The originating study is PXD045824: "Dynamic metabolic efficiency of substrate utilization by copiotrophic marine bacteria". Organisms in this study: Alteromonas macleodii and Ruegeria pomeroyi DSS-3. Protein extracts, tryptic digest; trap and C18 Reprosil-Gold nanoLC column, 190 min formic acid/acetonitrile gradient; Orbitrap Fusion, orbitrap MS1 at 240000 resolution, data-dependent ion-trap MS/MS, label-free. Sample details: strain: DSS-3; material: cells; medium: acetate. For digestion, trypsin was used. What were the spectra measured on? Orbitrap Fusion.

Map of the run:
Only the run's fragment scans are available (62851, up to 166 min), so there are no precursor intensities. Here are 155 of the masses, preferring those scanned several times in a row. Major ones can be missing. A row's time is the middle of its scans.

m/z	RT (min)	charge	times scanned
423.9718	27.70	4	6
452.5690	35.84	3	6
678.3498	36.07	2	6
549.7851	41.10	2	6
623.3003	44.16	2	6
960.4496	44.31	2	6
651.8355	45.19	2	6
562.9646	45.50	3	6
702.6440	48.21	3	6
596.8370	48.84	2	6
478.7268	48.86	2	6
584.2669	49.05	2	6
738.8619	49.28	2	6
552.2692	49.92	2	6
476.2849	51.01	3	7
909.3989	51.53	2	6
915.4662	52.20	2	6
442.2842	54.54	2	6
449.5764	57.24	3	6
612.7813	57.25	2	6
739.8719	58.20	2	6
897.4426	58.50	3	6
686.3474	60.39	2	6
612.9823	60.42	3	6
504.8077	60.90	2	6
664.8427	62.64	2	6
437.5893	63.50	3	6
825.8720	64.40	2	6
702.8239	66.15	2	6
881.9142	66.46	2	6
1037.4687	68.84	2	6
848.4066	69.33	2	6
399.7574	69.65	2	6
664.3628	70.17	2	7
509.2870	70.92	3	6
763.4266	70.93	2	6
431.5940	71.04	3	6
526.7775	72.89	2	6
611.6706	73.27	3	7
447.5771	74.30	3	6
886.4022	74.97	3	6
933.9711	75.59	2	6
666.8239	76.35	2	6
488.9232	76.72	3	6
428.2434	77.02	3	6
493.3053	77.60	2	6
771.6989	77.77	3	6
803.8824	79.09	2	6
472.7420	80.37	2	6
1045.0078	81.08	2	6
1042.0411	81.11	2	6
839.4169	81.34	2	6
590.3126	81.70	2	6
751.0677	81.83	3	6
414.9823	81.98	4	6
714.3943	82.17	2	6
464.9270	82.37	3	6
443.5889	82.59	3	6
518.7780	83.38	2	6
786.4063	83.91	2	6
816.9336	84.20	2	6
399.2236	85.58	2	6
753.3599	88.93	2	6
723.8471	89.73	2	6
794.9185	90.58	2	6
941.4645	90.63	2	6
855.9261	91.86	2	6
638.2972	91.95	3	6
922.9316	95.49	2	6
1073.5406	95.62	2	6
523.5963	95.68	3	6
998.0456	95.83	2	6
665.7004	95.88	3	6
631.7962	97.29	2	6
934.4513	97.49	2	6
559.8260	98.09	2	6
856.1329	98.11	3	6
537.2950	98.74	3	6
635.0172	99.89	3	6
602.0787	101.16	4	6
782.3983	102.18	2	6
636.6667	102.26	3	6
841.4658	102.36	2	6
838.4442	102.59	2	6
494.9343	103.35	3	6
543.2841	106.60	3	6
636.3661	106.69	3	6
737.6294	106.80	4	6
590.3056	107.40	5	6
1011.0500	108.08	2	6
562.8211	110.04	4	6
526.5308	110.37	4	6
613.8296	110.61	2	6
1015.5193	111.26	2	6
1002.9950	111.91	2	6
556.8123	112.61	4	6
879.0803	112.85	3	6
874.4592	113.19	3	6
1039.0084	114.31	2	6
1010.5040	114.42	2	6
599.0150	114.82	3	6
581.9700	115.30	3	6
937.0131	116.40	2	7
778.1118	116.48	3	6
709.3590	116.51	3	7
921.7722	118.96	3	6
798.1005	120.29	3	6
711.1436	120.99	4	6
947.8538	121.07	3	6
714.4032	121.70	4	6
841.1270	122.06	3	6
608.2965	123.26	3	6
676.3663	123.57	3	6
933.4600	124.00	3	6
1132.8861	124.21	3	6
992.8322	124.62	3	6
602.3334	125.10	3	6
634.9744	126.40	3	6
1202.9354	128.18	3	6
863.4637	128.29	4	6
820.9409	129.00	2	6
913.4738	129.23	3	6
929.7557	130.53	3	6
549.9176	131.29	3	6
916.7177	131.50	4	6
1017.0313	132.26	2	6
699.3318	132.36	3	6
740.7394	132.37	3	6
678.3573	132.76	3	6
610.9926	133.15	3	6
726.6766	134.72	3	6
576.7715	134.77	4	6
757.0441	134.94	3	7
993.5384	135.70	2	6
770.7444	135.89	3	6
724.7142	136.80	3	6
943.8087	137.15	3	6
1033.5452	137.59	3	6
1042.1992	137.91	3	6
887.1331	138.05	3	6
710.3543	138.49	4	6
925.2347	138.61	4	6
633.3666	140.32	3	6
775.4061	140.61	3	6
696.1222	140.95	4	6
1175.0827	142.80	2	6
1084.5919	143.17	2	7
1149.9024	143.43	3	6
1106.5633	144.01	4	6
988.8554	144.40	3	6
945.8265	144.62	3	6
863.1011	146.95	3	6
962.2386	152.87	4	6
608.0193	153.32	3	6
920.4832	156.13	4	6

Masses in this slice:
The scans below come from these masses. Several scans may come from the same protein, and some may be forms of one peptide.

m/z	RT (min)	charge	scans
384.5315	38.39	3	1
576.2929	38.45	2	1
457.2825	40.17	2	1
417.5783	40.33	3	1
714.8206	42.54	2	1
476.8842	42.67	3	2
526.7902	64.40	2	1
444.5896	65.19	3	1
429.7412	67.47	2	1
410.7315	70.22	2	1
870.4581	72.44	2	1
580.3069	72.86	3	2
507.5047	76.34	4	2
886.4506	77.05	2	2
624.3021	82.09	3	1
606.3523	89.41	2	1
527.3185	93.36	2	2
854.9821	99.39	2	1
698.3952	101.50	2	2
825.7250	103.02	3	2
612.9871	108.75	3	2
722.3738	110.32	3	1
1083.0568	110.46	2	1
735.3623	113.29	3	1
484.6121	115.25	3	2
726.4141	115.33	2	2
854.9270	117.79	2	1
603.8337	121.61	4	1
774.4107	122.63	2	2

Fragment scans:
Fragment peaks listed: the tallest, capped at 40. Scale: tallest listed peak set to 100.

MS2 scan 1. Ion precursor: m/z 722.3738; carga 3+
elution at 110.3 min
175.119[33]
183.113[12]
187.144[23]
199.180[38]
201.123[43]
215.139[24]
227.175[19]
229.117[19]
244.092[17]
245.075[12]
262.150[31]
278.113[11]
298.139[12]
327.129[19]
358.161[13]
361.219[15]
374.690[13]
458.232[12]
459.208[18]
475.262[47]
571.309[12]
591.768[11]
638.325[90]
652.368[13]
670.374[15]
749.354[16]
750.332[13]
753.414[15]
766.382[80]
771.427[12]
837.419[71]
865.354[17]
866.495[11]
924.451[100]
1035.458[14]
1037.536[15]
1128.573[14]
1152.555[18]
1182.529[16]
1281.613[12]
Identified fragments: 175.119 [y(1)+], 183.113 [internal TV-H2O], 187.144 [internal TL-CO], 199.180 [a(2)+], 201.123 [internal TV], 215.139 [internal TL], 227.175 [b(2)+], 229.117 [internal LD], 244.092 [internal DQ], 245.075 [internal ED], 262.150 [y(2)+], 278.113 [internal YN], 358.161 [internal LED], 361.219 [y(3)+], 374.690 [y(6)-H2O++], 458.232 [y(4)-NH3+], 459.208 [internal TLED], 475.262 [y(4)+], 571.309 [b(5)+], 638.325 [y(5)+], 652.368 [b(6)-H2O+], 670.374 [b(6)+], 749.354 [y(6)-NH3+], 753.414 [b(7)-H2O+], 766.382 [y(6)+], 771.427 [b(7)+], 837.419 [y(7)+], 866.495 [b(8)-H2O+], 924.451 [y(8)+], 1037.536 [y(9)+], 1128.573 [b(10)+], 1152.555 [y(10)+], 1281.613 [y(11)+]
Top hit: LLDQTVTLEDLSAQYNVSR, 99%

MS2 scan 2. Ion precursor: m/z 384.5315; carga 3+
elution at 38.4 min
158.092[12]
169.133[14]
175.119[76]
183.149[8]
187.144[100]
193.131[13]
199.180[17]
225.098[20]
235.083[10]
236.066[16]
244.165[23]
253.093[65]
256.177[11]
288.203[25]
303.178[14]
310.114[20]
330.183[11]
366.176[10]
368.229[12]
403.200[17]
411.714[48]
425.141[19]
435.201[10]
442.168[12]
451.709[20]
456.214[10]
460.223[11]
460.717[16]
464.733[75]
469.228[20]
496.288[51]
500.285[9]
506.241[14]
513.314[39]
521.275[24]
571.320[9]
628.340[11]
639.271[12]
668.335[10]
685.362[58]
Identified fragments: 158.092 [y(1)-NH3+], 175.119 [y(1)+], 187.144 [a(2)+], 193.131 [y(3)++], 225.098 [internal DH-CO], 253.093 [internal DH], 288.203 [y(2)+], 310.114 [internal DHG], 366.176 [internal LDH], 368.229 [y(3)-NH3+], 403.200 [y(7)-NH3++], 411.714 [y(7)++], 425.141 [internal DHGD], 460.223 [y(8)-H2O++], 460.717 [y(8)-NH3++], 469.228 [y(8)++], 496.288 [y(4)-NH3+], 506.241 [b(5)-H2O+], 513.314 [y(4)+], 628.340 [y(5)+], 639.271 [b(6)+], 668.335 [y(6)-NH3+], 685.362 [y(6)+]
Top hit: TLDHGDQPLR, 99%

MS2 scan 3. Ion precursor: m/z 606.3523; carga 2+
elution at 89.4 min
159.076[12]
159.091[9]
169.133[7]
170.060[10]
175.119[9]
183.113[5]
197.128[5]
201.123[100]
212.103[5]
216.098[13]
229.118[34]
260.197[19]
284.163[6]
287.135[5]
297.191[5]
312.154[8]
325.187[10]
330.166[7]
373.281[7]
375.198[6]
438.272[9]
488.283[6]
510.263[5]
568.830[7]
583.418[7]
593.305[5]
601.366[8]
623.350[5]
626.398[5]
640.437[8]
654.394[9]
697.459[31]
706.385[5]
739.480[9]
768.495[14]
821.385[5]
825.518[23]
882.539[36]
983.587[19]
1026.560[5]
Identified fragments: 159.076 [internal TG], 201.123 [a(2)+], 212.103 [internal GGP], 216.098 [internal TGG], 229.118 [b(2)+], 260.197 [y(2)+], 287.135 [internal TGGA], 312.154 [b(3)-H2O+], 325.187 [internal GGPL], 330.166 [b(3)+], 373.281 [y(3)+], 583.418 [y(5)+], 640.437 [y(6)+], 697.459 [y(7)+], 768.495 [y(8)+], 825.518 [y(9)+], 882.539 [y(10)+], 983.587 [y(11)+]
Top hit: DLTGGAGGPLILK, 99%

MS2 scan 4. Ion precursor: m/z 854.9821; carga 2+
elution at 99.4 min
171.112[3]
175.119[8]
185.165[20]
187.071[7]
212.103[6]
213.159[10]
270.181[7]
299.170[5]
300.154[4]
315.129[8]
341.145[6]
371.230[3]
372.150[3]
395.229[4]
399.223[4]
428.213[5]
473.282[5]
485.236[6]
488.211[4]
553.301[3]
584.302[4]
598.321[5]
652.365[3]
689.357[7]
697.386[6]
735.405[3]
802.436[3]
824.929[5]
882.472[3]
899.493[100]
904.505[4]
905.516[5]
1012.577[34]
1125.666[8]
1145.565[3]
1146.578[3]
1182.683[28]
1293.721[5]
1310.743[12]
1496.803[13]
Identified fragments: 171.112 [internal IG], 175.119 [y(1)+], 185.165 [a(2)+], 187.071 [internal GE], 213.159 [b(2)+], 270.181 [b(3)+], 299.170 [internal QGL], 300.154 [internal IGE], 315.129 [internal GEQ], 371.230 [a(4)+], 372.150 [internal GEQG], 399.223 [b(4)+], 428.213 [internal IGEQ], 473.282 [y(4)+], 584.302 [b(6)+], 689.357 [y(6)+], 697.386 [b(7)+], 802.436 [y(7)+], 882.472 [y(8)-NH3+], 899.493 [y(8)+], 1012.577 [y(9)+], 1125.666 [y(10)+], 1182.683 [y(11)+], 1293.721 [y(12)-NH3+], 1310.743 [y(12)+], 1496.803 [y(14)+]
Top hit: VIGEQGLLPLSEQVAR, 99%

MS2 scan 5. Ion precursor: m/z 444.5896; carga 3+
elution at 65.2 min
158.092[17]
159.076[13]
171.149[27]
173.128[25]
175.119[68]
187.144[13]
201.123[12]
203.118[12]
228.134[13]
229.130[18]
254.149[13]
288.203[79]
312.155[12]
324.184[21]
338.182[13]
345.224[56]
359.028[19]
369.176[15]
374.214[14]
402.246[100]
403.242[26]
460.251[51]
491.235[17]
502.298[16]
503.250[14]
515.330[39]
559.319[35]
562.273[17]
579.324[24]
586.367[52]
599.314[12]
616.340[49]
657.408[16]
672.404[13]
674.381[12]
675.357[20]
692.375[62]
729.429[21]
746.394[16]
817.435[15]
Identified fragments: 158.092 [y(1)-NH3+], 175.119 [y(1)+], 228.134 [internal GVA], 229.130 [y(2)-NH3+], 338.182 [b(7)++], 345.224 [y(3)+], 402.246 [y(4)+], 491.235 [internal PGHAQ], 515.330 [y(5)+], 562.273 [b(6)+], 579.324 [b(13)++], 586.367 [y(6)+], 657.408 [y(7)+], 675.357 [b(7)+], 746.394 [b(8)+], 817.435 [b(9)+]
Top hit: APGHAQLAALGVAR, 99%

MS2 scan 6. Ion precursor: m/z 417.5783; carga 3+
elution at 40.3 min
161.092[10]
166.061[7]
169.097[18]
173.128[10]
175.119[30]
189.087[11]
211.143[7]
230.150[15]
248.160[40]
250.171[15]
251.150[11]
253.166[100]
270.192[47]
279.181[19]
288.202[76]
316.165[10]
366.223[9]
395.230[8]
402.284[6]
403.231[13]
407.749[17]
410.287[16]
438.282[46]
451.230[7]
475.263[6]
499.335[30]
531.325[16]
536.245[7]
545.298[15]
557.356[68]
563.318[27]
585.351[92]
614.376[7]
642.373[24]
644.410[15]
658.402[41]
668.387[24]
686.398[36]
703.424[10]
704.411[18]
Identified fragments: 175.119 [y(1)+], 250.171 [y(4)++], 251.150 [b(2)+], 402.284 [y(3)+], 451.230 [b(4)+], 499.335 [y(4)+]
Top hit: IHEALSTPVKR, 90%
Likely interfering peptide: LRPAFTK/2 at m/z 416.76, with 248.160 [y(2)+], 270.192 [b(2)+], 395.230 [y(3)+], 438.282 [b(4)+], 563.318 [y(5)+], 585.351 [b(5)+], 686.398 [b(6)+]

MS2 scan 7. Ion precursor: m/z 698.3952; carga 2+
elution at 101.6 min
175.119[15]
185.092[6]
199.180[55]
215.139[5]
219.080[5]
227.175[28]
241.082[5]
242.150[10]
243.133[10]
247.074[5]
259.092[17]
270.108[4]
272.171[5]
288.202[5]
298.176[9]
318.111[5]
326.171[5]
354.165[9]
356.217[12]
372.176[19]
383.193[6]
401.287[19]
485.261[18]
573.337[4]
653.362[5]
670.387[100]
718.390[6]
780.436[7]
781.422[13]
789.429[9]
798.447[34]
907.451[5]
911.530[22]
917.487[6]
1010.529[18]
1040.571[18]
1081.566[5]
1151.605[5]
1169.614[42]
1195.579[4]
Identified fragments: 175.119 [y(1)+], 199.180 [a(2)+], 215.139 [internal IE-CO], 227.175 [b(2)+], 241.082 [internal EE-H2O], 242.150 [internal LQ], 243.133 [internal IE], 259.092 [internal EE], 270.108 [internal PGD], 288.202 [y(2)+], 354.165 [internal IEE-H2O], 356.217 [b(3)+], 372.176 [internal IEE], 383.193 [internal PGDL], 401.287 [y(3)+], 485.261 [b(4)+], 573.337 [y(5)+], 653.362 [y(6)-NH3+], 670.387 [y(6)+], 780.436 [y(7)-H2O+], 781.422 [y(7)-NH3+], 798.447 [y(7)+], 911.530 [y(8)+], 1040.571 [y(9)+], 1151.605 [y(10)-H2O+], 1169.614 [y(10)+]
Top hit: LIEELQPGDLIR, 99%
Likely interfering peptide: MADYQAMVAELR/2 at m/z 699.33, with 318.111 [b(3)+], 718.390 [y(6)+], 789.429 [y(7)+], 917.487 [y(8)+], 1195.579 [y(10)+]

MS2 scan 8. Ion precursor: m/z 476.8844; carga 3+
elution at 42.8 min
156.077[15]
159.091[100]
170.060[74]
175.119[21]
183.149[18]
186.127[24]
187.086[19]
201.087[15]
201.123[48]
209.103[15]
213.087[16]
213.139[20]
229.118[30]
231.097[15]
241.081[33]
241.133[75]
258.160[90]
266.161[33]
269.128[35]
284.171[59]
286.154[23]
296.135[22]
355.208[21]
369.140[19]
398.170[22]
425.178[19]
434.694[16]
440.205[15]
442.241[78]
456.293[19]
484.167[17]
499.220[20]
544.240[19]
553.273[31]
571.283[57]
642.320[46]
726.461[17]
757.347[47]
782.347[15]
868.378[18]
Identified fragments: 159.091 [W immonium], 201.087 [internal AE], 201.123 [internal VE-CO], 209.103 [internal AH], 229.118 [internal VE], 258.160 [a(2)+], 266.161 [y(2)-H2O+], 284.171 [y(2)+], 286.154 [b(2)+], 296.135 [internal SAH], 355.208 [y(3)+], 425.178 [internal ESAH], 434.694 [y(8)-NH3++], 442.241 [y(4)+], 499.220 [y(9)-NH3++], 544.240 [b(4)+], 553.273 [y(5)-H2O+], 571.283 [y(5)+], 642.320 [y(6)+], 757.347 [y(7)+], 868.378 [y(8)-NH3+]
Top hit: WVEEQDAESAHK, 99%

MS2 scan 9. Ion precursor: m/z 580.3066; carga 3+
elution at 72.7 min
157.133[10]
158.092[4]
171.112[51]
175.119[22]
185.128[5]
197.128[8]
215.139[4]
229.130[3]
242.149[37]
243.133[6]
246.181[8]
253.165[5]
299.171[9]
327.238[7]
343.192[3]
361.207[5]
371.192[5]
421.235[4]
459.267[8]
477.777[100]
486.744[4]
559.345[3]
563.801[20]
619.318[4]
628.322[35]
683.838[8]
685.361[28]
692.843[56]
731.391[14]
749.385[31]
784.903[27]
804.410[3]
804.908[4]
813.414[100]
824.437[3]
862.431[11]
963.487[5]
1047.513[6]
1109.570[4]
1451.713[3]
Identified fragments: 157.133 [internal AL-CO], 158.092 [y(1)-NH3+], 171.112 [b(2)+], 175.119 [y(1)+], 185.128 [internal AL], 215.139 [internal LE-CO], 229.130 [y(2)-NH3+], 242.149 [b(3)+], 243.133 [internal LE], 371.192 [internal GALE], 421.235 [y(7)++], 459.267 [y(4)+], 477.777 [y(8)++], 563.801 [y(10)++], 619.318 [y(11)-H2O++], 628.322 [y(11)++], 683.838 [y(12)-H2O++], 685.361 [y(6)+], 692.843 [y(12)++], 749.385 [y(13)++], 784.903 [y(14)++], 804.410 [y(15)-H2O++], 804.908 [y(15)-NH3++], 813.414 [y(15)++], 824.437 [y(7)-NH3+], 1109.570 [y(10)-NH3+]
Top hit: IGALEEGDLRPENVAR, 99%
Likely interfering peptide: LGQMGDVVDVK/2 at m/z 580.80, with 246.181 [y(2)+], 299.171 [b(3)+], 361.207 [y(3)+], 559.345 [y(5)+], 731.391 [y(7)+], 862.431 [y(8)+], 1047.513 [y(10)+]

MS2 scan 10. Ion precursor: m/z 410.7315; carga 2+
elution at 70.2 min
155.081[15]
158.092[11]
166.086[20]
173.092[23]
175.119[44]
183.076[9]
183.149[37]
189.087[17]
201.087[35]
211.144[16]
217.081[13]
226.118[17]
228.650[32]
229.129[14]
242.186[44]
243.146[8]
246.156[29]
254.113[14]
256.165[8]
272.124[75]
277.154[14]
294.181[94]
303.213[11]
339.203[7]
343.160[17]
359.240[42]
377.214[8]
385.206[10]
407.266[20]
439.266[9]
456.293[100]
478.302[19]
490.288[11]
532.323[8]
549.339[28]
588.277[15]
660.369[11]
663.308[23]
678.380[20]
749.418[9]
Identified fragments: 166.086 [y(1)+], 254.113 [b(3)-H2O+], 256.165 [internal AAL], 272.124 [b(3)+], 277.154 [y(2)-NH3+], 294.181 [y(2)+], 343.160 [b(4)+], 385.206 [internal EAAL], 407.266 [y(3)+], 478.302 [y(4)+], 549.339 [y(5)+], 660.369 [y(6)-H2O+], 678.380 [y(6)+], 749.418 [y(7)+]
Top hit: AAEAALKF, 99%

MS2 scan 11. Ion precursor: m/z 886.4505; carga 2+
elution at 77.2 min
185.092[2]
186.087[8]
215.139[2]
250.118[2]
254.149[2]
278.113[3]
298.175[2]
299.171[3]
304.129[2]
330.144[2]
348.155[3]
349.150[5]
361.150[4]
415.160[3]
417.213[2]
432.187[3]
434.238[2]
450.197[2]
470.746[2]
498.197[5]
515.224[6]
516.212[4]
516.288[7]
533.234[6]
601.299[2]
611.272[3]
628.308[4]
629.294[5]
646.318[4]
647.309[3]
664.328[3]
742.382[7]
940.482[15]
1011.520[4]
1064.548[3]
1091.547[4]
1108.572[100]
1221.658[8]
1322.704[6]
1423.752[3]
Identified fragments: 186.087 [b(2)+], 215.139 [internal TL], 250.118 [internal NY-CO], 278.113 [internal NY], 349.150 [b(3)+], 432.187 [b(4)-H2O+], 450.197 [b(4)+], 470.746 [y(9)++], 516.288 [y(5)+], 533.234 [b(5)-H2O+], 628.308 [y(6)-NH3+], 646.318 [b(6)-H2O+], 647.309 [b(6)-NH3+], 664.328 [b(6)+], 742.382 [y(7)+], 940.482 [y(9)+], 1011.520 [y(10)+], 1091.547 [y(11)-NH3+], 1108.572 [y(11)+], 1221.658 [y(12)+], 1322.704 [y(13)+], 1423.752 [y(14)+]
Top hit: ANYTTLPAPTPEGGLNR, 99%

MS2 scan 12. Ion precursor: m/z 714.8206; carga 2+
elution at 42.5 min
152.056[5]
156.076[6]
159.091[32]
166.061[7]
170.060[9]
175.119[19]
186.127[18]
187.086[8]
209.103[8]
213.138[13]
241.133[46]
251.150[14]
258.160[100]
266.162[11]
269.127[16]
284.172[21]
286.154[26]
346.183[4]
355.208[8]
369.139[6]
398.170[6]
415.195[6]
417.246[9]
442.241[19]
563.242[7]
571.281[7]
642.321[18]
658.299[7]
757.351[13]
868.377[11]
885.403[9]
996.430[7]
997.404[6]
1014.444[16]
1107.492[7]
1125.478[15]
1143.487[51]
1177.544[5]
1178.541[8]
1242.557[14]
The same neutral mass as scan 8, at another charge and at about the same time. Shared peaks include scan 8's b(2)+, y(2)+, y(3)+, y(4)+, y(5)+, y(6)+ and y(7)+.
Identified fragments: 159.091 [W immonium], 209.103 [internal AH], 258.160 [a(2)+], 266.162 [y(2)-H2O+], 284.172 [y(2)+], 286.154 [b(2)+], 355.208 [y(3)+], 415.195 [b(3)+], 442.241 [y(4)+], 563.242 [y(10)-H2O++], 571.281 [y(5)+], 642.321 [y(6)+], 757.351 [y(7)+], 868.377 [y(8)-NH3+], 885.403 [y(8)+], 996.430 [y(9)-H2O+], 1014.444 [y(9)+], 1125.478 [y(10)-H2O+], 1143.487 [y(10)+], 1242.557 [y(11)+]
Top hit: WVEEQDAESAHK, 99%

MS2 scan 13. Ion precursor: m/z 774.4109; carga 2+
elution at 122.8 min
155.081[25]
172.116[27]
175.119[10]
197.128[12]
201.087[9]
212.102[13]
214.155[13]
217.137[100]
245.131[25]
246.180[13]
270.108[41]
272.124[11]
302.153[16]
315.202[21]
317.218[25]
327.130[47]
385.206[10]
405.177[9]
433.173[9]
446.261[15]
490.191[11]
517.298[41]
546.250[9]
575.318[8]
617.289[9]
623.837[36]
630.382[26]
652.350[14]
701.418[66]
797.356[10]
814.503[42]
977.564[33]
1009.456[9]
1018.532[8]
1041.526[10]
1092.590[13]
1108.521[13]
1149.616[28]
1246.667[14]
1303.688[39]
Identified fragments: 155.081 [internal GP], 201.087 [internal AE], 212.102 [internal GPG], 217.137 [a(2)+], 245.131 [b(2)+], 246.180 [y(2)+], 270.108 [internal PGD], 272.124 [internal AEA], 302.153 [b(3)+], 317.218 [y(3)+], 327.130 [internal GPGD], 385.206 [internal AIAE], 433.173 [internal PGDY], 446.261 [y(4)+], 517.298 [y(5)+], 617.289 [internal PGDYLA], 623.837 [y(12)++], 630.382 [y(6)+], 652.350 [y(13)++], 701.418 [y(7)+], 814.503 [y(8)+], 977.564 [y(9)+], 1092.590 [y(10)+], 1149.616 [y(11)+], 1246.667 [y(12)+], 1303.688 [y(13)+]
Top hit: MLGPGDYLAIAEAVK, 99%

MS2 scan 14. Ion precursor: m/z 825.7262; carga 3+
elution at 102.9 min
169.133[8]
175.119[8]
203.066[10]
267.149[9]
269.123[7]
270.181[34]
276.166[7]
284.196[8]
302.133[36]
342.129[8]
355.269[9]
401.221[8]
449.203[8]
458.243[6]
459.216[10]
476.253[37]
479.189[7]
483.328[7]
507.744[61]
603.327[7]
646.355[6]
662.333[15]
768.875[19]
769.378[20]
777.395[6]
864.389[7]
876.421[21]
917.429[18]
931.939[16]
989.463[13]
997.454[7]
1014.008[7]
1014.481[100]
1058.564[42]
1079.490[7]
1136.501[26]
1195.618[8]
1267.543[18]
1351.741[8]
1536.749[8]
Identified fragments: 175.119 [y(1)+], 203.066 [b(2)+], 276.166 [y(2)+], 302.133 [b(3)+], 342.129 [internal PED], 449.203 [b(4)+], 479.189 [internal PEDH], 646.355 [y(6)+], 768.875 [y(14)++], 769.378 [y(14)++ 13C], 777.395 [y(7)+], 876.421 [y(17)++], 931.939 [y(18)-NH3++], 1058.564 [y(10)+], 1195.618 [y(11)+], 1536.749 [y(14)+]
Top hit: SDVFFQGSAPEDHPALMGEALTR, 99%

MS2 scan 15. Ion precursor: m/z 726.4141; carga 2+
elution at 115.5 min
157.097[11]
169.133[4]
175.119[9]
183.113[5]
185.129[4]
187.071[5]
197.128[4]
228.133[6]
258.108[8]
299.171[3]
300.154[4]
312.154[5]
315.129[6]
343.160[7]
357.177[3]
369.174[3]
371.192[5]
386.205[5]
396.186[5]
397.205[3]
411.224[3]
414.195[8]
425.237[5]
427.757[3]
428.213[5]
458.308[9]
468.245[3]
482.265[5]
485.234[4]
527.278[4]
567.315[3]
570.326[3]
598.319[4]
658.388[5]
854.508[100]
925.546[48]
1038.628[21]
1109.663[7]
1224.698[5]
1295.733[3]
Identified fragments: 157.097 [b(2)+], 169.133 [internal PV-CO], 175.119 [y(1)+], 185.129 [internal AL], 187.071 [internal AD], 197.128 [internal PV], 228.133 [b(3)+], 258.108 [internal ADA], 300.154 [internal DAL], 343.160 [b(4)+], 357.177 [internal VADA], 371.192 [internal ADAL], 386.205 [a(5)+], 396.186 [b(5)-H2O+], 397.205 [internal PVAE], 414.195 [b(5)+], 427.757 [y(8)++], 458.308 [y(4)+], 468.245 [internal PVAEA], 527.278 [b(6)+], 567.315 [internal PVAEAV], 570.326 [y(5)-NH3+], 598.319 [b(7)+], 658.388 [y(6)+], 854.508 [y(8)+], 925.546 [y(9)+], 1038.628 [y(10)+], 1109.663 [y(11)+], 1224.698 [y(12)+], 1295.733 [y(13)+]
Top hit: GVADALAPVAEAVIR, 99%

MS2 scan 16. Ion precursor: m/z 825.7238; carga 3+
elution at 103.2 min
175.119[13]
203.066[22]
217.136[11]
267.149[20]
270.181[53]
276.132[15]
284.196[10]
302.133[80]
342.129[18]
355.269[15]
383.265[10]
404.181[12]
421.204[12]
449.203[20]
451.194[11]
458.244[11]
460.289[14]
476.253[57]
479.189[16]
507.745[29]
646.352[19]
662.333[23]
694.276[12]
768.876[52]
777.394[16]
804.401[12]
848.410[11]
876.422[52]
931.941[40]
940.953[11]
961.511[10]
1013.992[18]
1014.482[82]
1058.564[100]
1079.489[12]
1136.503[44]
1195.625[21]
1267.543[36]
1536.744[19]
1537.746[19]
Same precursor as scan 14 and at about the same time. Shared peaks include scan 14's y(1)+, y(6)+, y(7)+, y(10)+, y(11)+, y(14)+, y(14)++ and y(17)++.
Identified fragments: 175.119 [y(1)+], 203.066 [b(2)+], 276.132 [internal FQ], 302.133 [b(3)+], 342.129 [internal PED], 449.203 [b(4)+], 460.289 [y(4)+], 479.189 [internal PEDH], 646.352 [y(6)+], 768.876 [y(14)++], 777.394 [y(7)+], 804.401 [y(15)++], 876.422 [y(17)++], 931.941 [y(18)-NH3++], 961.511 [y(9)+], 1013.992 [y(19)++], 1058.564 [y(10)+], 1195.625 [y(11)+], 1536.744 [y(14)+], 1537.746 [y(14)+ 13C]
Top hit: SDVFFQGSAPEDHPALMGEALTR, 99%

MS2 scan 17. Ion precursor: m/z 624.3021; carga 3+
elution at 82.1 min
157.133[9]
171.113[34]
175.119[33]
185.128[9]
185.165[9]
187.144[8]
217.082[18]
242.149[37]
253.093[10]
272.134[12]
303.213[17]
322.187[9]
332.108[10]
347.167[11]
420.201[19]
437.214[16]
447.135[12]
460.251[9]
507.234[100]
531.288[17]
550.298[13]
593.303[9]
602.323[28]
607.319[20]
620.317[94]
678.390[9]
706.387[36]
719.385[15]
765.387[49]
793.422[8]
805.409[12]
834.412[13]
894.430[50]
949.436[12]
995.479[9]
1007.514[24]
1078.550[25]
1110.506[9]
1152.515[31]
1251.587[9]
Identified fragments: 157.133 [a(2)+], 171.113 [internal LG], 175.119 [y(1)+], 185.128 [b(2)+], 217.082 [internal SE], 253.093 [internal HD], 272.134 [y(2)-NH3+], 322.187 [b(3)+], 332.108 [internal SED], 420.201 [y(3)+], 437.214 [b(4)+], 447.135 [internal SEDD], 507.234 [y(4)+], 550.298 [b(5)+], 607.319 [b(6)+], 620.317 [y(5)+], 678.390 [a(7)+], 706.387 [b(7)+], 719.385 [y(6)+], 793.422 [b(8)+], 834.412 [y(7)+], 949.436 [y(8)+], 1152.515 [b(11)+], 1251.587 [b(12)+]
Top hit: IAHDLGVSEDDVISMNR, 99%

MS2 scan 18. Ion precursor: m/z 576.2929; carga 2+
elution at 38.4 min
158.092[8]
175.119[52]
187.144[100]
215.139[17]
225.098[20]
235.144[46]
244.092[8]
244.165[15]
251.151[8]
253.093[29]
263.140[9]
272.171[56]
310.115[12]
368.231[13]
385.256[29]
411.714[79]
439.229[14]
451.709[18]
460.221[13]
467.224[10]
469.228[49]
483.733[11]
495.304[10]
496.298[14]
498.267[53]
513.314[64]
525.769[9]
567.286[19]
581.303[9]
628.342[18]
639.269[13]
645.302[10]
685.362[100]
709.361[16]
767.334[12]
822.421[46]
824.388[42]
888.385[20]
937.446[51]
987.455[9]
The same neutral mass as scan 2, at another charge and at about the same time. The peaks in common include scan 2's b(6)+, y(1)+, y(4)+, y(5)+, y(6)+, y(7)++ and y(8)++.
Identified fragments: 158.092 [y(1)-NH3+], 175.119 [y(1)+], 187.144 [a(2)+], 215.139 [b(2)+], 225.098 [internal DH-CO], 244.092 [internal DQ], 253.093 [internal DH], 310.115 [internal DHG], 368.231 [y(3)-NH3+], 385.256 [y(3)+], 411.714 [y(7)++], 439.229 [a(4)+], 460.221 [y(8)-H2O++], 467.224 [b(4)+], 469.228 [y(8)++], 495.304 [y(4)-H2O+], 513.314 [y(4)+], 525.769 [y(9)++], 567.286 [precursor-H2O++], 628.342 [y(5)+], 639.269 [b(6)+], 685.362 [y(6)+], 767.334 [b(7)+], 822.421 [y(7)+], 937.446 [y(8)+]
Top hit: TLDHGDQPLR, 99%

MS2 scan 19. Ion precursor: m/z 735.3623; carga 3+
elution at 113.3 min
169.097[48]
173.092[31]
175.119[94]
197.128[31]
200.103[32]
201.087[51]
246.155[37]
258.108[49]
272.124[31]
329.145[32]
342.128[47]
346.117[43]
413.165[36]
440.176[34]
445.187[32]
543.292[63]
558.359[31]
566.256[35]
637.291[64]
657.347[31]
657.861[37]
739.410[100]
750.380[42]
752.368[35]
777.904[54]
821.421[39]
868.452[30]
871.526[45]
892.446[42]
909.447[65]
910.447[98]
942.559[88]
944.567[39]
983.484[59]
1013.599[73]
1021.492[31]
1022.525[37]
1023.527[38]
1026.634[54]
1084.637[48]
Identified fragments: 175.119 [y(1)+], 566.256 [y(4)+], 637.291 [y(5)+], 750.380 [y(6)+], 821.421 [y(7)+], 892.446 [y(8)+], 1021.492 [y(9)+]
Top hit: VAEGTLQADVAQEAALAEFDR, 90%
Likely interfering peptide: EGAEAAAEALGALGIK/2 at m/z 735.89, with 258.108 [b(3)+], 558.359 [y(6)+], 871.526 [y(9)+], 942.559 [y(10)+], 1013.599 [y(11)+], 1084.637 [y(12)+]

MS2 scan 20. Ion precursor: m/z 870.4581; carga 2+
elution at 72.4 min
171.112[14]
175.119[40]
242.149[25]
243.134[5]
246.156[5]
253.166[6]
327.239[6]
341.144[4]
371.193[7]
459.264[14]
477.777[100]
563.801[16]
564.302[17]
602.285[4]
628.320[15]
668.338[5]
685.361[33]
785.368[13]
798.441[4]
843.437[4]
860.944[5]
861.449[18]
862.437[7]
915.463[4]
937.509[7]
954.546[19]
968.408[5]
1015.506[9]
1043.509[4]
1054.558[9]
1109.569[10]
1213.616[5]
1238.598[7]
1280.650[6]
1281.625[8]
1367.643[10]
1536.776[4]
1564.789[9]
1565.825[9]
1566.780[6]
Identified fragments: 171.112 [b(2)+], 175.119 [y(1)+], 242.149 [b(3)+], 243.134 [internal LE], 246.156 [y(2)+], 341.144 [internal PEN], 371.193 [internal GALE], 459.264 [y(4)+], 477.777 [y(8)++], 563.801 [y(10)++], 564.302 [y(10)++ 13C], 628.320 [y(11)++], 668.338 [y(6)-NH3+], 685.361 [y(6)+], 785.368 [b(8)+], 860.944 [precursor-H2O++], 861.449 [precursor-NH3++], 954.546 [y(8)+], 1054.558 [b(10)+], 1109.569 [y(10)-NH3+], 1238.598 [y(11)-NH3+], 1280.650 [b(12)+], 1367.643 [y(12)-NH3+], 1564.789 [b(15)+]
Top hit: IGALEEGDLRPENVAR picked at isotope +1, 99%

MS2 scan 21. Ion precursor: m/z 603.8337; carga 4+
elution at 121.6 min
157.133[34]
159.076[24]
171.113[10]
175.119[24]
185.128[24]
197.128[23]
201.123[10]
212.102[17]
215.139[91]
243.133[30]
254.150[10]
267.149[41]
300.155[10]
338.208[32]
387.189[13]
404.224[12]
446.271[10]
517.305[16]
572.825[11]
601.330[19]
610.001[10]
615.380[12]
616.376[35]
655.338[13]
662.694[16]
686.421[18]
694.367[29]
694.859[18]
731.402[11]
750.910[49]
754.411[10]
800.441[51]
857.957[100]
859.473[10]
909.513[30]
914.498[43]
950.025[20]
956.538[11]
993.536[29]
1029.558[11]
Identified fragments: 157.133 [internal LA-CO], 159.076 [internal AS], 175.119 [y(1)+], 185.128 [internal LA], 215.139 [a(2)+], 243.133 [b(2)+], 300.155 [internal ALD], 338.208 [b(3)-H2O+], 387.189 [internal SALD], 404.224 [y(3)+], 517.305 [y(4)+], 572.825 [y(9)++], 610.001 [y(15)+++], 616.376 [y(5)+], 662.694 [y(17)+++], 694.367 [y(11)++], 731.402 [y(6)+], 750.910 [y(12)++], 800.441 [y(13)++], 857.957 [y(14)++], 914.498 [y(15)++], 950.025 [y(16)++], 993.536 [y(17)++]
Top hit: ELLASALDVLNEREKDVLTQR, 99%

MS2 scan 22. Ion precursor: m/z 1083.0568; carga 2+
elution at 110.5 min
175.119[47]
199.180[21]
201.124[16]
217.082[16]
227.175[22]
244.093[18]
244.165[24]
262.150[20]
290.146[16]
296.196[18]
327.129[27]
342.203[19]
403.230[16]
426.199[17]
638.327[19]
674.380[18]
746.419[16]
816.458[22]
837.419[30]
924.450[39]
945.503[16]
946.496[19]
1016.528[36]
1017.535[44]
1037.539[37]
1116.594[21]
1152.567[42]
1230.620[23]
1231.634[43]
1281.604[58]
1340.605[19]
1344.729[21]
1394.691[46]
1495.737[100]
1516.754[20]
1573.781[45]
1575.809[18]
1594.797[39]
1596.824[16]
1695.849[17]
The same neutral mass as scan 1, in a different charge state and at about the same time. Recurring here: that scan's y(1)+, y(2)+, y(5)+, y(7)+, y(8)+, y(9)+, y(10)+ and y(11)+.
Identified fragments: 175.119 [y(1)+], 199.180 [a(2)+], 201.124 [internal TV], 227.175 [b(2)+], 244.093 [internal DQ], 262.150 [y(2)+], 342.203 [b(3)+], 638.327 [y(5)+], 837.419 [y(7)+], 924.450 [y(8)+], 1037.539 [y(9)+], 1152.567 [y(10)+], 1281.604 [y(11)+], 1394.691 [y(12)+], 1495.737 [y(13)+], 1594.797 [y(14)+], 1695.849 [y(15)+]
Top hit: LLDQTVTLEDLSAQYNVSR, 99%
Likely interfering peptide: TDMGGQGGDIDVAEAATGLIDR/2 at m/z 1081.50, with 217.082 [b(2)+], 290.146 [y(2)+], 403.230 [y(3)+], 674.380 [y(6)+], 816.458 [y(8)+], 945.503 [y(9)+]

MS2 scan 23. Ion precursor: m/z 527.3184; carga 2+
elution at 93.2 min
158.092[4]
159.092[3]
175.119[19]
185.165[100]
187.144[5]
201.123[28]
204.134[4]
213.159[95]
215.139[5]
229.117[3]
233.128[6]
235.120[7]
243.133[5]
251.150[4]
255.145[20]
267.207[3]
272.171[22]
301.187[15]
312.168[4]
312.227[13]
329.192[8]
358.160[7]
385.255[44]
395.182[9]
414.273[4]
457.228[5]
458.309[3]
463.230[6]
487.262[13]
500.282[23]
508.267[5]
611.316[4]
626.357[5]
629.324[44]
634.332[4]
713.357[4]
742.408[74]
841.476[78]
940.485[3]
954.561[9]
Identified fragments: 158.092 [y(1)-NH3+], 175.119 [y(1)+], 185.165 [a(2)+], 201.123 [internal DI-CO], 213.159 [b(2)+], 215.139 [internal LE-CO], 229.117 [internal DI], 243.133 [internal LE], 255.145 [y(2)-NH3+], 272.171 [y(2)+], 312.227 [b(3)+], 358.160 [internal LED], 385.255 [y(3)+], 457.228 [internal VLED], 500.282 [y(4)+], 611.316 [y(5)-H2O+], 629.324 [y(5)+], 742.408 [y(6)+], 841.476 [y(7)+], 954.561 [y(8)+]
Top hit: VLVLEDIPR, 99%
Likely interfering peptide: WAHLPVEDFGTPGR/3 at m/z 527.93, with 329.192 [y(3)+], 395.182 [b(3)+], 487.262 [y(5)+], 508.267 [b(4)+], 634.332 [y(6)+]

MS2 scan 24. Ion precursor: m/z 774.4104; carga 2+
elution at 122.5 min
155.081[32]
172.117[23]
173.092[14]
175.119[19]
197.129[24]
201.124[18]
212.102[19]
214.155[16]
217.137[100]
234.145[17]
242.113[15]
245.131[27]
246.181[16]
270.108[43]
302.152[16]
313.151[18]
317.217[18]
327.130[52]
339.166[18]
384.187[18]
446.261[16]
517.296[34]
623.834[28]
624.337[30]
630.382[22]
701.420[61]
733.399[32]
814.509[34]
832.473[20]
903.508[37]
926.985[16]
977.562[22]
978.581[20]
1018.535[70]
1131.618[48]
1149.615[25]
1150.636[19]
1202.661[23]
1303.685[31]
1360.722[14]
The same precursor as scan 13 and at about the same time. Recurring here: that scan's y(5)+, y(6)+, y(7)+, y(8)+, y(9)+, y(11)+, y(12)++ and y(13)+.
Identified fragments: 155.081 [internal GP], 212.102 [internal GPG], 217.137 [a(2)+], 245.131 [b(2)+], 246.181 [y(2)+], 270.108 [internal PGD], 302.152 [b(3)+], 317.217 [y(3)+], 327.130 [internal GPGD], 446.261 [y(4)+], 517.296 [y(5)+], 623.834 [y(12)++], 624.337 [y(12)++ 13C], 630.382 [y(6)+], 701.420 [y(7)+], 814.509 [y(8)+], 977.562 [y(9)+], 1149.615 [y(11)+], 1303.685 [y(13)+]
Top hit: MLGPGDYLAIAEAVK, 99%

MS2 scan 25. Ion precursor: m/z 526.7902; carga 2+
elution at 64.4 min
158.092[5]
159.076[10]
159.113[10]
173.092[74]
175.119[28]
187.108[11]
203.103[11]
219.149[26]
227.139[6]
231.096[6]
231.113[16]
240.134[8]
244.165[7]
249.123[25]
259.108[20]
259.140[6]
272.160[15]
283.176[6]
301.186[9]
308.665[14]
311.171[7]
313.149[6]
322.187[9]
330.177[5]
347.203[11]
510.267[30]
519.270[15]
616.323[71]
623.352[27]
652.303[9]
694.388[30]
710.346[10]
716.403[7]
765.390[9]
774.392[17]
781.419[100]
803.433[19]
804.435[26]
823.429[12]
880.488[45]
Identified fragments: 158.092 [y(1)-NH3+], 159.076 [internal SA], 159.113 [internal VS-CO], 173.092 [b(2)+], 175.119 [y(1)+], 187.108 [internal VS], 244.165 [a(3)+], 259.140 [y(2)-NH3+], 272.160 [b(3)+], 330.177 [y(3)-NH3+], 347.203 [y(3)+], 510.267 [y(4)+], 623.352 [y(5)+], 694.388 [y(6)+], 781.419 [y(7)+], 880.488 [y(8)+]
Top hit: TAVSALYATR, 99%

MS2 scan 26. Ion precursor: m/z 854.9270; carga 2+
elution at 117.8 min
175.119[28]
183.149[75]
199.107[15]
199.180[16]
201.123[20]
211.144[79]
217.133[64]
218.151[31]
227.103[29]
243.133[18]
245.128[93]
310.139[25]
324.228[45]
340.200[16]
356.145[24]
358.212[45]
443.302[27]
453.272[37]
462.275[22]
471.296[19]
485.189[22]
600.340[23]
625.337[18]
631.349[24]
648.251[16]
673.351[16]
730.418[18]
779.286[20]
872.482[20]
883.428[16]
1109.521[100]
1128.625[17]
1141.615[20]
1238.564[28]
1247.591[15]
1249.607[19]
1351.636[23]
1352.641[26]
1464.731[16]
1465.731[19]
Identified fragments: 183.149 [internal PL-CO], 199.107 [internal EP-CO], 201.123 [y(2)-NH3+], 211.144 [internal PL], 217.133 [a(2)+], 218.151 [y(2)+], 227.103 [internal EP], 243.133 [internal LE], 245.128 [b(2)+], 324.228 [internal PLL], 340.200 [b(3)-H2O+], 356.145 [internal EPE], 358.212 [b(3)+], 443.302 [a(4)+], 453.272 [internal PLLE], 462.275 [y(4)+], 471.296 [b(4)+], 485.189 [internal EPEE], 600.340 [b(5)+], 625.337 [y(5)+], 648.251 [internal PEEEY], 883.428 [y(7)+], 1109.521 [y(9)+], 1238.564 [y(10)+], 1247.591 [b(10)+], 1351.636 [y(11)+], 1352.641 [y(11)+ 13C], 1464.731 [y(12)+], 1465.731 [y(12)+ 13C]
Top hit: FPLLEPEEEYMLAK, 99%

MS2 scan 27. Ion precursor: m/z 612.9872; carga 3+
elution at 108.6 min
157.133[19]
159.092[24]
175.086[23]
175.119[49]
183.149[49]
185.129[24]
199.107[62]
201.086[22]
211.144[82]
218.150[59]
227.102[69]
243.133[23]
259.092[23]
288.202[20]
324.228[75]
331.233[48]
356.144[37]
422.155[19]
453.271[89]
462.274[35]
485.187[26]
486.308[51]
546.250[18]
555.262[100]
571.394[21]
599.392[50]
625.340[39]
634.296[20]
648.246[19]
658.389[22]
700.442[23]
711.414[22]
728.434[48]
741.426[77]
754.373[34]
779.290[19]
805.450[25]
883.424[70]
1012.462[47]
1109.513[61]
Relative to scan 26, this peptide measures about 128.10 Da heavier. Shared peaks include that scan's y(2)+, y(4)+, y(5)+, y(7)+ and y(9)+. Shifted by that mass: scan 26's b(3)+ to 486.308 (b(4)+ here), b(4)+ to 599.392 (b(5)+ here), b(5)+ to 728.434 (b(6)+ here).
Identified fragments: 157.133 [internal LA-CO], 183.149 [internal PL-CO], 185.129 [internal LA], 199.107 [internal EP-CO], 211.144 [internal PL], 218.150 [y(2)+], 227.102 [internal EP], 243.133 [internal LE], 259.092 [internal EE], 324.228 [internal PLL], 331.233 [y(3)+], 356.144 [internal EPE], 422.155 [internal EEY], 453.271 [internal PLLE], 462.274 [y(4)+], 485.187 [internal EPEE], 486.308 [b(4)+], 555.262 [y(9)++], 571.394 [a(5)+], 599.392 [b(5)+], 625.340 [y(5)+], 700.442 [a(6)+], 711.414 [b(6)-NH3+], 728.434 [b(6)+], 754.373 [y(6)+], 779.290 [internal PEEEYM], 883.424 [y(7)+], 1012.462 [y(8)+], 1109.513 [y(9)+]
Top hit: KFPLLEPEEEYMLAK, 99%

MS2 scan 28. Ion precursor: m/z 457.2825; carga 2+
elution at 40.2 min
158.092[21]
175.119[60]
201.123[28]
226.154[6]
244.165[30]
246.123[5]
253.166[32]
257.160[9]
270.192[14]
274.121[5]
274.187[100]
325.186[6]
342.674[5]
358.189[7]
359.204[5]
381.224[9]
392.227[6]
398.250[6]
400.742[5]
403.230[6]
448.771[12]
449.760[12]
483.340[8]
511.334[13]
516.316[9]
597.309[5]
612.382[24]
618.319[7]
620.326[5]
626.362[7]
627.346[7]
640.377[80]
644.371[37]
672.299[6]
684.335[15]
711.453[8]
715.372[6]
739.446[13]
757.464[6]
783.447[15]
Identified fragments: 158.092 [y(1)-NH3+], 175.119 [y(1)+], 253.166 [b(2)-NH3+], 257.160 [y(2)-NH3+], 270.192 [b(2)+], 274.187 [y(2)+], 381.224 [b(3)-NH3+], 392.227 [y(6)-NH3++], 398.250 [b(3)+], 400.742 [y(6)++], 403.230 [y(3)+], 448.771 [precursor-NH3++], 483.340 [a(4)+], 511.334 [b(4)+], 516.316 [y(4)+], 612.382 [a(5)+], 626.362 [y(5)-H2O+], 627.346 [y(5)-NH3+], 640.377 [b(5)+], 644.371 [y(5)+], 711.453 [a(6)+], 739.446 [b(6)+], 783.447 [y(6)-NH3+]
Top hit: IRQIEVR, 99%

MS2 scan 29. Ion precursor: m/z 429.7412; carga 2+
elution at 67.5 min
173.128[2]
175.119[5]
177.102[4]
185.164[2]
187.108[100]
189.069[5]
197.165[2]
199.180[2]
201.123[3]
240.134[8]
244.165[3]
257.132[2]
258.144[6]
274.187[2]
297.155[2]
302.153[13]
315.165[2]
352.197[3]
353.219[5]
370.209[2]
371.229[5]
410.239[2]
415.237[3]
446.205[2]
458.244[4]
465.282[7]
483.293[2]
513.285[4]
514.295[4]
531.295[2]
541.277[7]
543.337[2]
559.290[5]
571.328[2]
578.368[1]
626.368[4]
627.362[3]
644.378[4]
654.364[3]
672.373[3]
Identified fragments: 187.108 [y(2)+], 189.069 [internal GM], 240.134 [b(2)-H2O+], 258.144 [b(2)+], 297.155 [b(3)-H2O+], 302.153 [internal GML], 315.165 [b(3)+], 415.237 [internal GMLI], 446.205 [b(4)+], 531.295 [a(5)+], 541.277 [b(5)-H2O+], 559.290 [b(5)+], 644.378 [a(6)+], 654.364 [b(6)-H2O+], 672.373 [b(6)+]
Top hit: EKGMLIPA, 99%

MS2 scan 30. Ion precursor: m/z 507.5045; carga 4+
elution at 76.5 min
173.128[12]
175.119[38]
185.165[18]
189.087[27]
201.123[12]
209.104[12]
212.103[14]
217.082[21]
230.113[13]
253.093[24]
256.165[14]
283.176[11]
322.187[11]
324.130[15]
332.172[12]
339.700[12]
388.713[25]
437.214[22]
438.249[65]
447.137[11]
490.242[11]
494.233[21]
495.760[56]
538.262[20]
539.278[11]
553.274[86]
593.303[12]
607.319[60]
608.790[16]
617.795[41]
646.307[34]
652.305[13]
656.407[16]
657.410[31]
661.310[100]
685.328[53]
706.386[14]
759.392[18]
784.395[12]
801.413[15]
Relative to scan 17, the neutral mass is about 156.10 Da heavier. The peaks in common include that scan's b(3)+, b(4)+, b(6)+, b(7)+ and y(1)+.
Identified fragments: 173.128 [internal IS-CO], 175.119 [y(1)+], 189.087 [internal SE-CO], 201.123 [internal IS], 209.104 [internal AH], 217.082 [internal SE], 253.093 [internal HD], 322.187 [b(3)+], 324.130 [internal AHD], 332.172 [y(5)++], 388.713 [y(6)++], 437.214 [b(4)+], 438.249 [y(7)++], 447.137 [internal SEDD], 495.760 [y(8)++], 553.274 [y(9)++], 607.319 [b(6)+], 608.790 [y(10)-H2O++], 617.795 [y(10)++], 646.307 [y(5)-NH3+], 652.305 [y(11)-H2O++], 661.310 [y(11)++], 706.386 [b(7)+], 759.392 [y(6)-NH3+]
Top hit: IAHDLGVSEDDVISMNRR, 99%

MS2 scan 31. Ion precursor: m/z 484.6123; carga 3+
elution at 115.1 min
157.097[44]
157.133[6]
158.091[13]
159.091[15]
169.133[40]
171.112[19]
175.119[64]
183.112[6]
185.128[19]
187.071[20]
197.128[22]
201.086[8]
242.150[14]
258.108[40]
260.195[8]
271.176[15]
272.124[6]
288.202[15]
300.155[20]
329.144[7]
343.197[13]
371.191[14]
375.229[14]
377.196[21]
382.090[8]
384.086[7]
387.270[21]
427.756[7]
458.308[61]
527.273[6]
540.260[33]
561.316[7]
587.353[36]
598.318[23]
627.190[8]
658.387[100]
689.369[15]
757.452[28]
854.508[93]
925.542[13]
Same neutral mass as scan 15, at another charge and at about the same time. Shared peaks include that scan's b(2)+, b(7)+, y(1)+, y(4)+, y(6)+, y(8)+, y(8)++ and y(9)+.
Identified fragments: 157.097 [b(2)+], 157.133 [internal AL-CO], 158.091 [y(1)-NH3+], 169.133 [internal PV-CO], 171.112 [internal VA], 175.119 [y(1)+], 185.128 [internal AL], 187.071 [internal AD], 197.128 [internal PV], 201.086 [internal AE], 258.108 [internal ADA], 271.176 [y(2)-NH3+], 272.124 [internal AEA], 288.202 [y(2)+], 300.155 [internal DAL], 371.191 [internal ADAL], 387.270 [y(3)+], 427.756 [y(8)++], 458.308 [y(4)+], 587.353 [y(5)+], 598.318 [b(7)+], 658.387 [y(6)+], 757.452 [y(7)+], 854.508 [y(8)+], 925.542 [y(9)+]
Top hit: GVADALAPVAEAVIR, 99%

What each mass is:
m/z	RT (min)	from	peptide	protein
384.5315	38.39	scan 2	TLDHGDQPLR	Hedgehog/Intein (Hint) domain-containing protein (Q5LRG7)
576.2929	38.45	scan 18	TLDHGDQPLR	Hedgehog/Intein (Hint) domain-containing protein (Q5LRG7)
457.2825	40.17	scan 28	IRQIEVR	rpoH-2
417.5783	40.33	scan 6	IHEALSTPVKR	ATPase, AFG1 family (Q5LLV2)
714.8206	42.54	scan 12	WVEEQDAESAHK	rpoH-2
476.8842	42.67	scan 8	WVEEQDAESAHK	rpoH-2
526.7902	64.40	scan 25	TAVSALYATR	ATPase, AFG1 family (Q5LLV2)
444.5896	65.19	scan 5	APGHAQLAALGVAR	Uncharacterized protein (Q5LNA0)
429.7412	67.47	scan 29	EKGMLIPA	rpoH-2
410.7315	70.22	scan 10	AAEAALKF	Uncharacterized protein (Q5LNA0)
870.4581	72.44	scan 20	IGALEEGDLRPENVAR picked at isotope +1	rpoH-2
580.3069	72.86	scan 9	IGALEEGDLRPENVAR	rpoH-2
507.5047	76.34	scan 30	IAHDLGVSEDDVISMNRR	rpoH-2
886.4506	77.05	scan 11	ANYTTLPAPTPEGGLNR	rpoH-2
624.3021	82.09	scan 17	IAHDLGVSEDDVISMNR	rpoH-2
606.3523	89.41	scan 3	DLTGGAGGPLILK	ATPase, AFG1 family (Q5LLV2)
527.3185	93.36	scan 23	VLVLEDIPR	ATPase, AFG1 family (Q5LLV2)
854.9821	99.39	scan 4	VIGEQGLLPLSEQVAR	Uncharacterized protein (Q5LNA0)
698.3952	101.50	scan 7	LIEELQPGDLIR	Hedgehog/Intein (Hint) domain-containing protein (Q5LRG7)
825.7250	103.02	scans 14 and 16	SDVFFQGSAPEDHPALMGEALTR	Uncharacterized protein (Q5LNA0)
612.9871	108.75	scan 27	KFPLLEPEEEYMLAK	rpoH-2
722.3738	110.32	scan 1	LLDQTVTLEDLSAQYNVSR	rpoH-2
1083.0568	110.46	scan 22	LLDQTVTLEDLSAQYNVSR	rpoH-2
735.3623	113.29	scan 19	VAEGTLQADVAQEAALAEFDR	ATPase, AFG1 family (Q5LLV2)
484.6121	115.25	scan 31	GVADALAPVAEAVIR	ATPase, AFG1 family (Q5LLV2)
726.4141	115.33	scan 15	GVADALAPVAEAVIR	ATPase, AFG1 family (Q5LLV2)
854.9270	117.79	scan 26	FPLLEPEEEYMLAK	rpoH-2
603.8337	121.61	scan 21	ELLASALDVLNEREKDVLTQR	rpoH-2
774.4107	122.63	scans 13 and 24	MLGPGDYLAIAEAVK	ATPase, AFG1 family (Q5LLV2)

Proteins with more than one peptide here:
- Scans 1, 8, 9, 11, 12, 17, 20, 21, 22, 26, 27, 28, 29 and 30: 11 peptides of RNA polymerase sigma factor RpoH (rpoH-2, Q5LTK5). These scans cover residues 2-18, 25-39, 41-52, 146-179, 227-247, 249-267, 270-276 and 291-298 of its 298 residues.
- Scans 2, 7 and 18: 2 peptides of Hedgehog/Intein (Hint) domain-containing protein (SPO2161, Q5LRG7). These scans cover residues 177-198 of its 346 residues.
- Scans 3, 6, 13, 15, 19, 23, 24, 25 and 31: 7 peptides of ATPase, AFG1 family (SPO3819, Q5LLV2). These scans cover residues 2-43, 106-120, 227-239 and 266-289 of its 353 residues.
- Scans 4, 5, 10, 14 and 16: 4 peptides of Uncharacterized protein (SPO3312, Q5LNA0). These scans cover residues 117-132, 153-175, 217-230 and 248-255 of its 255 residues.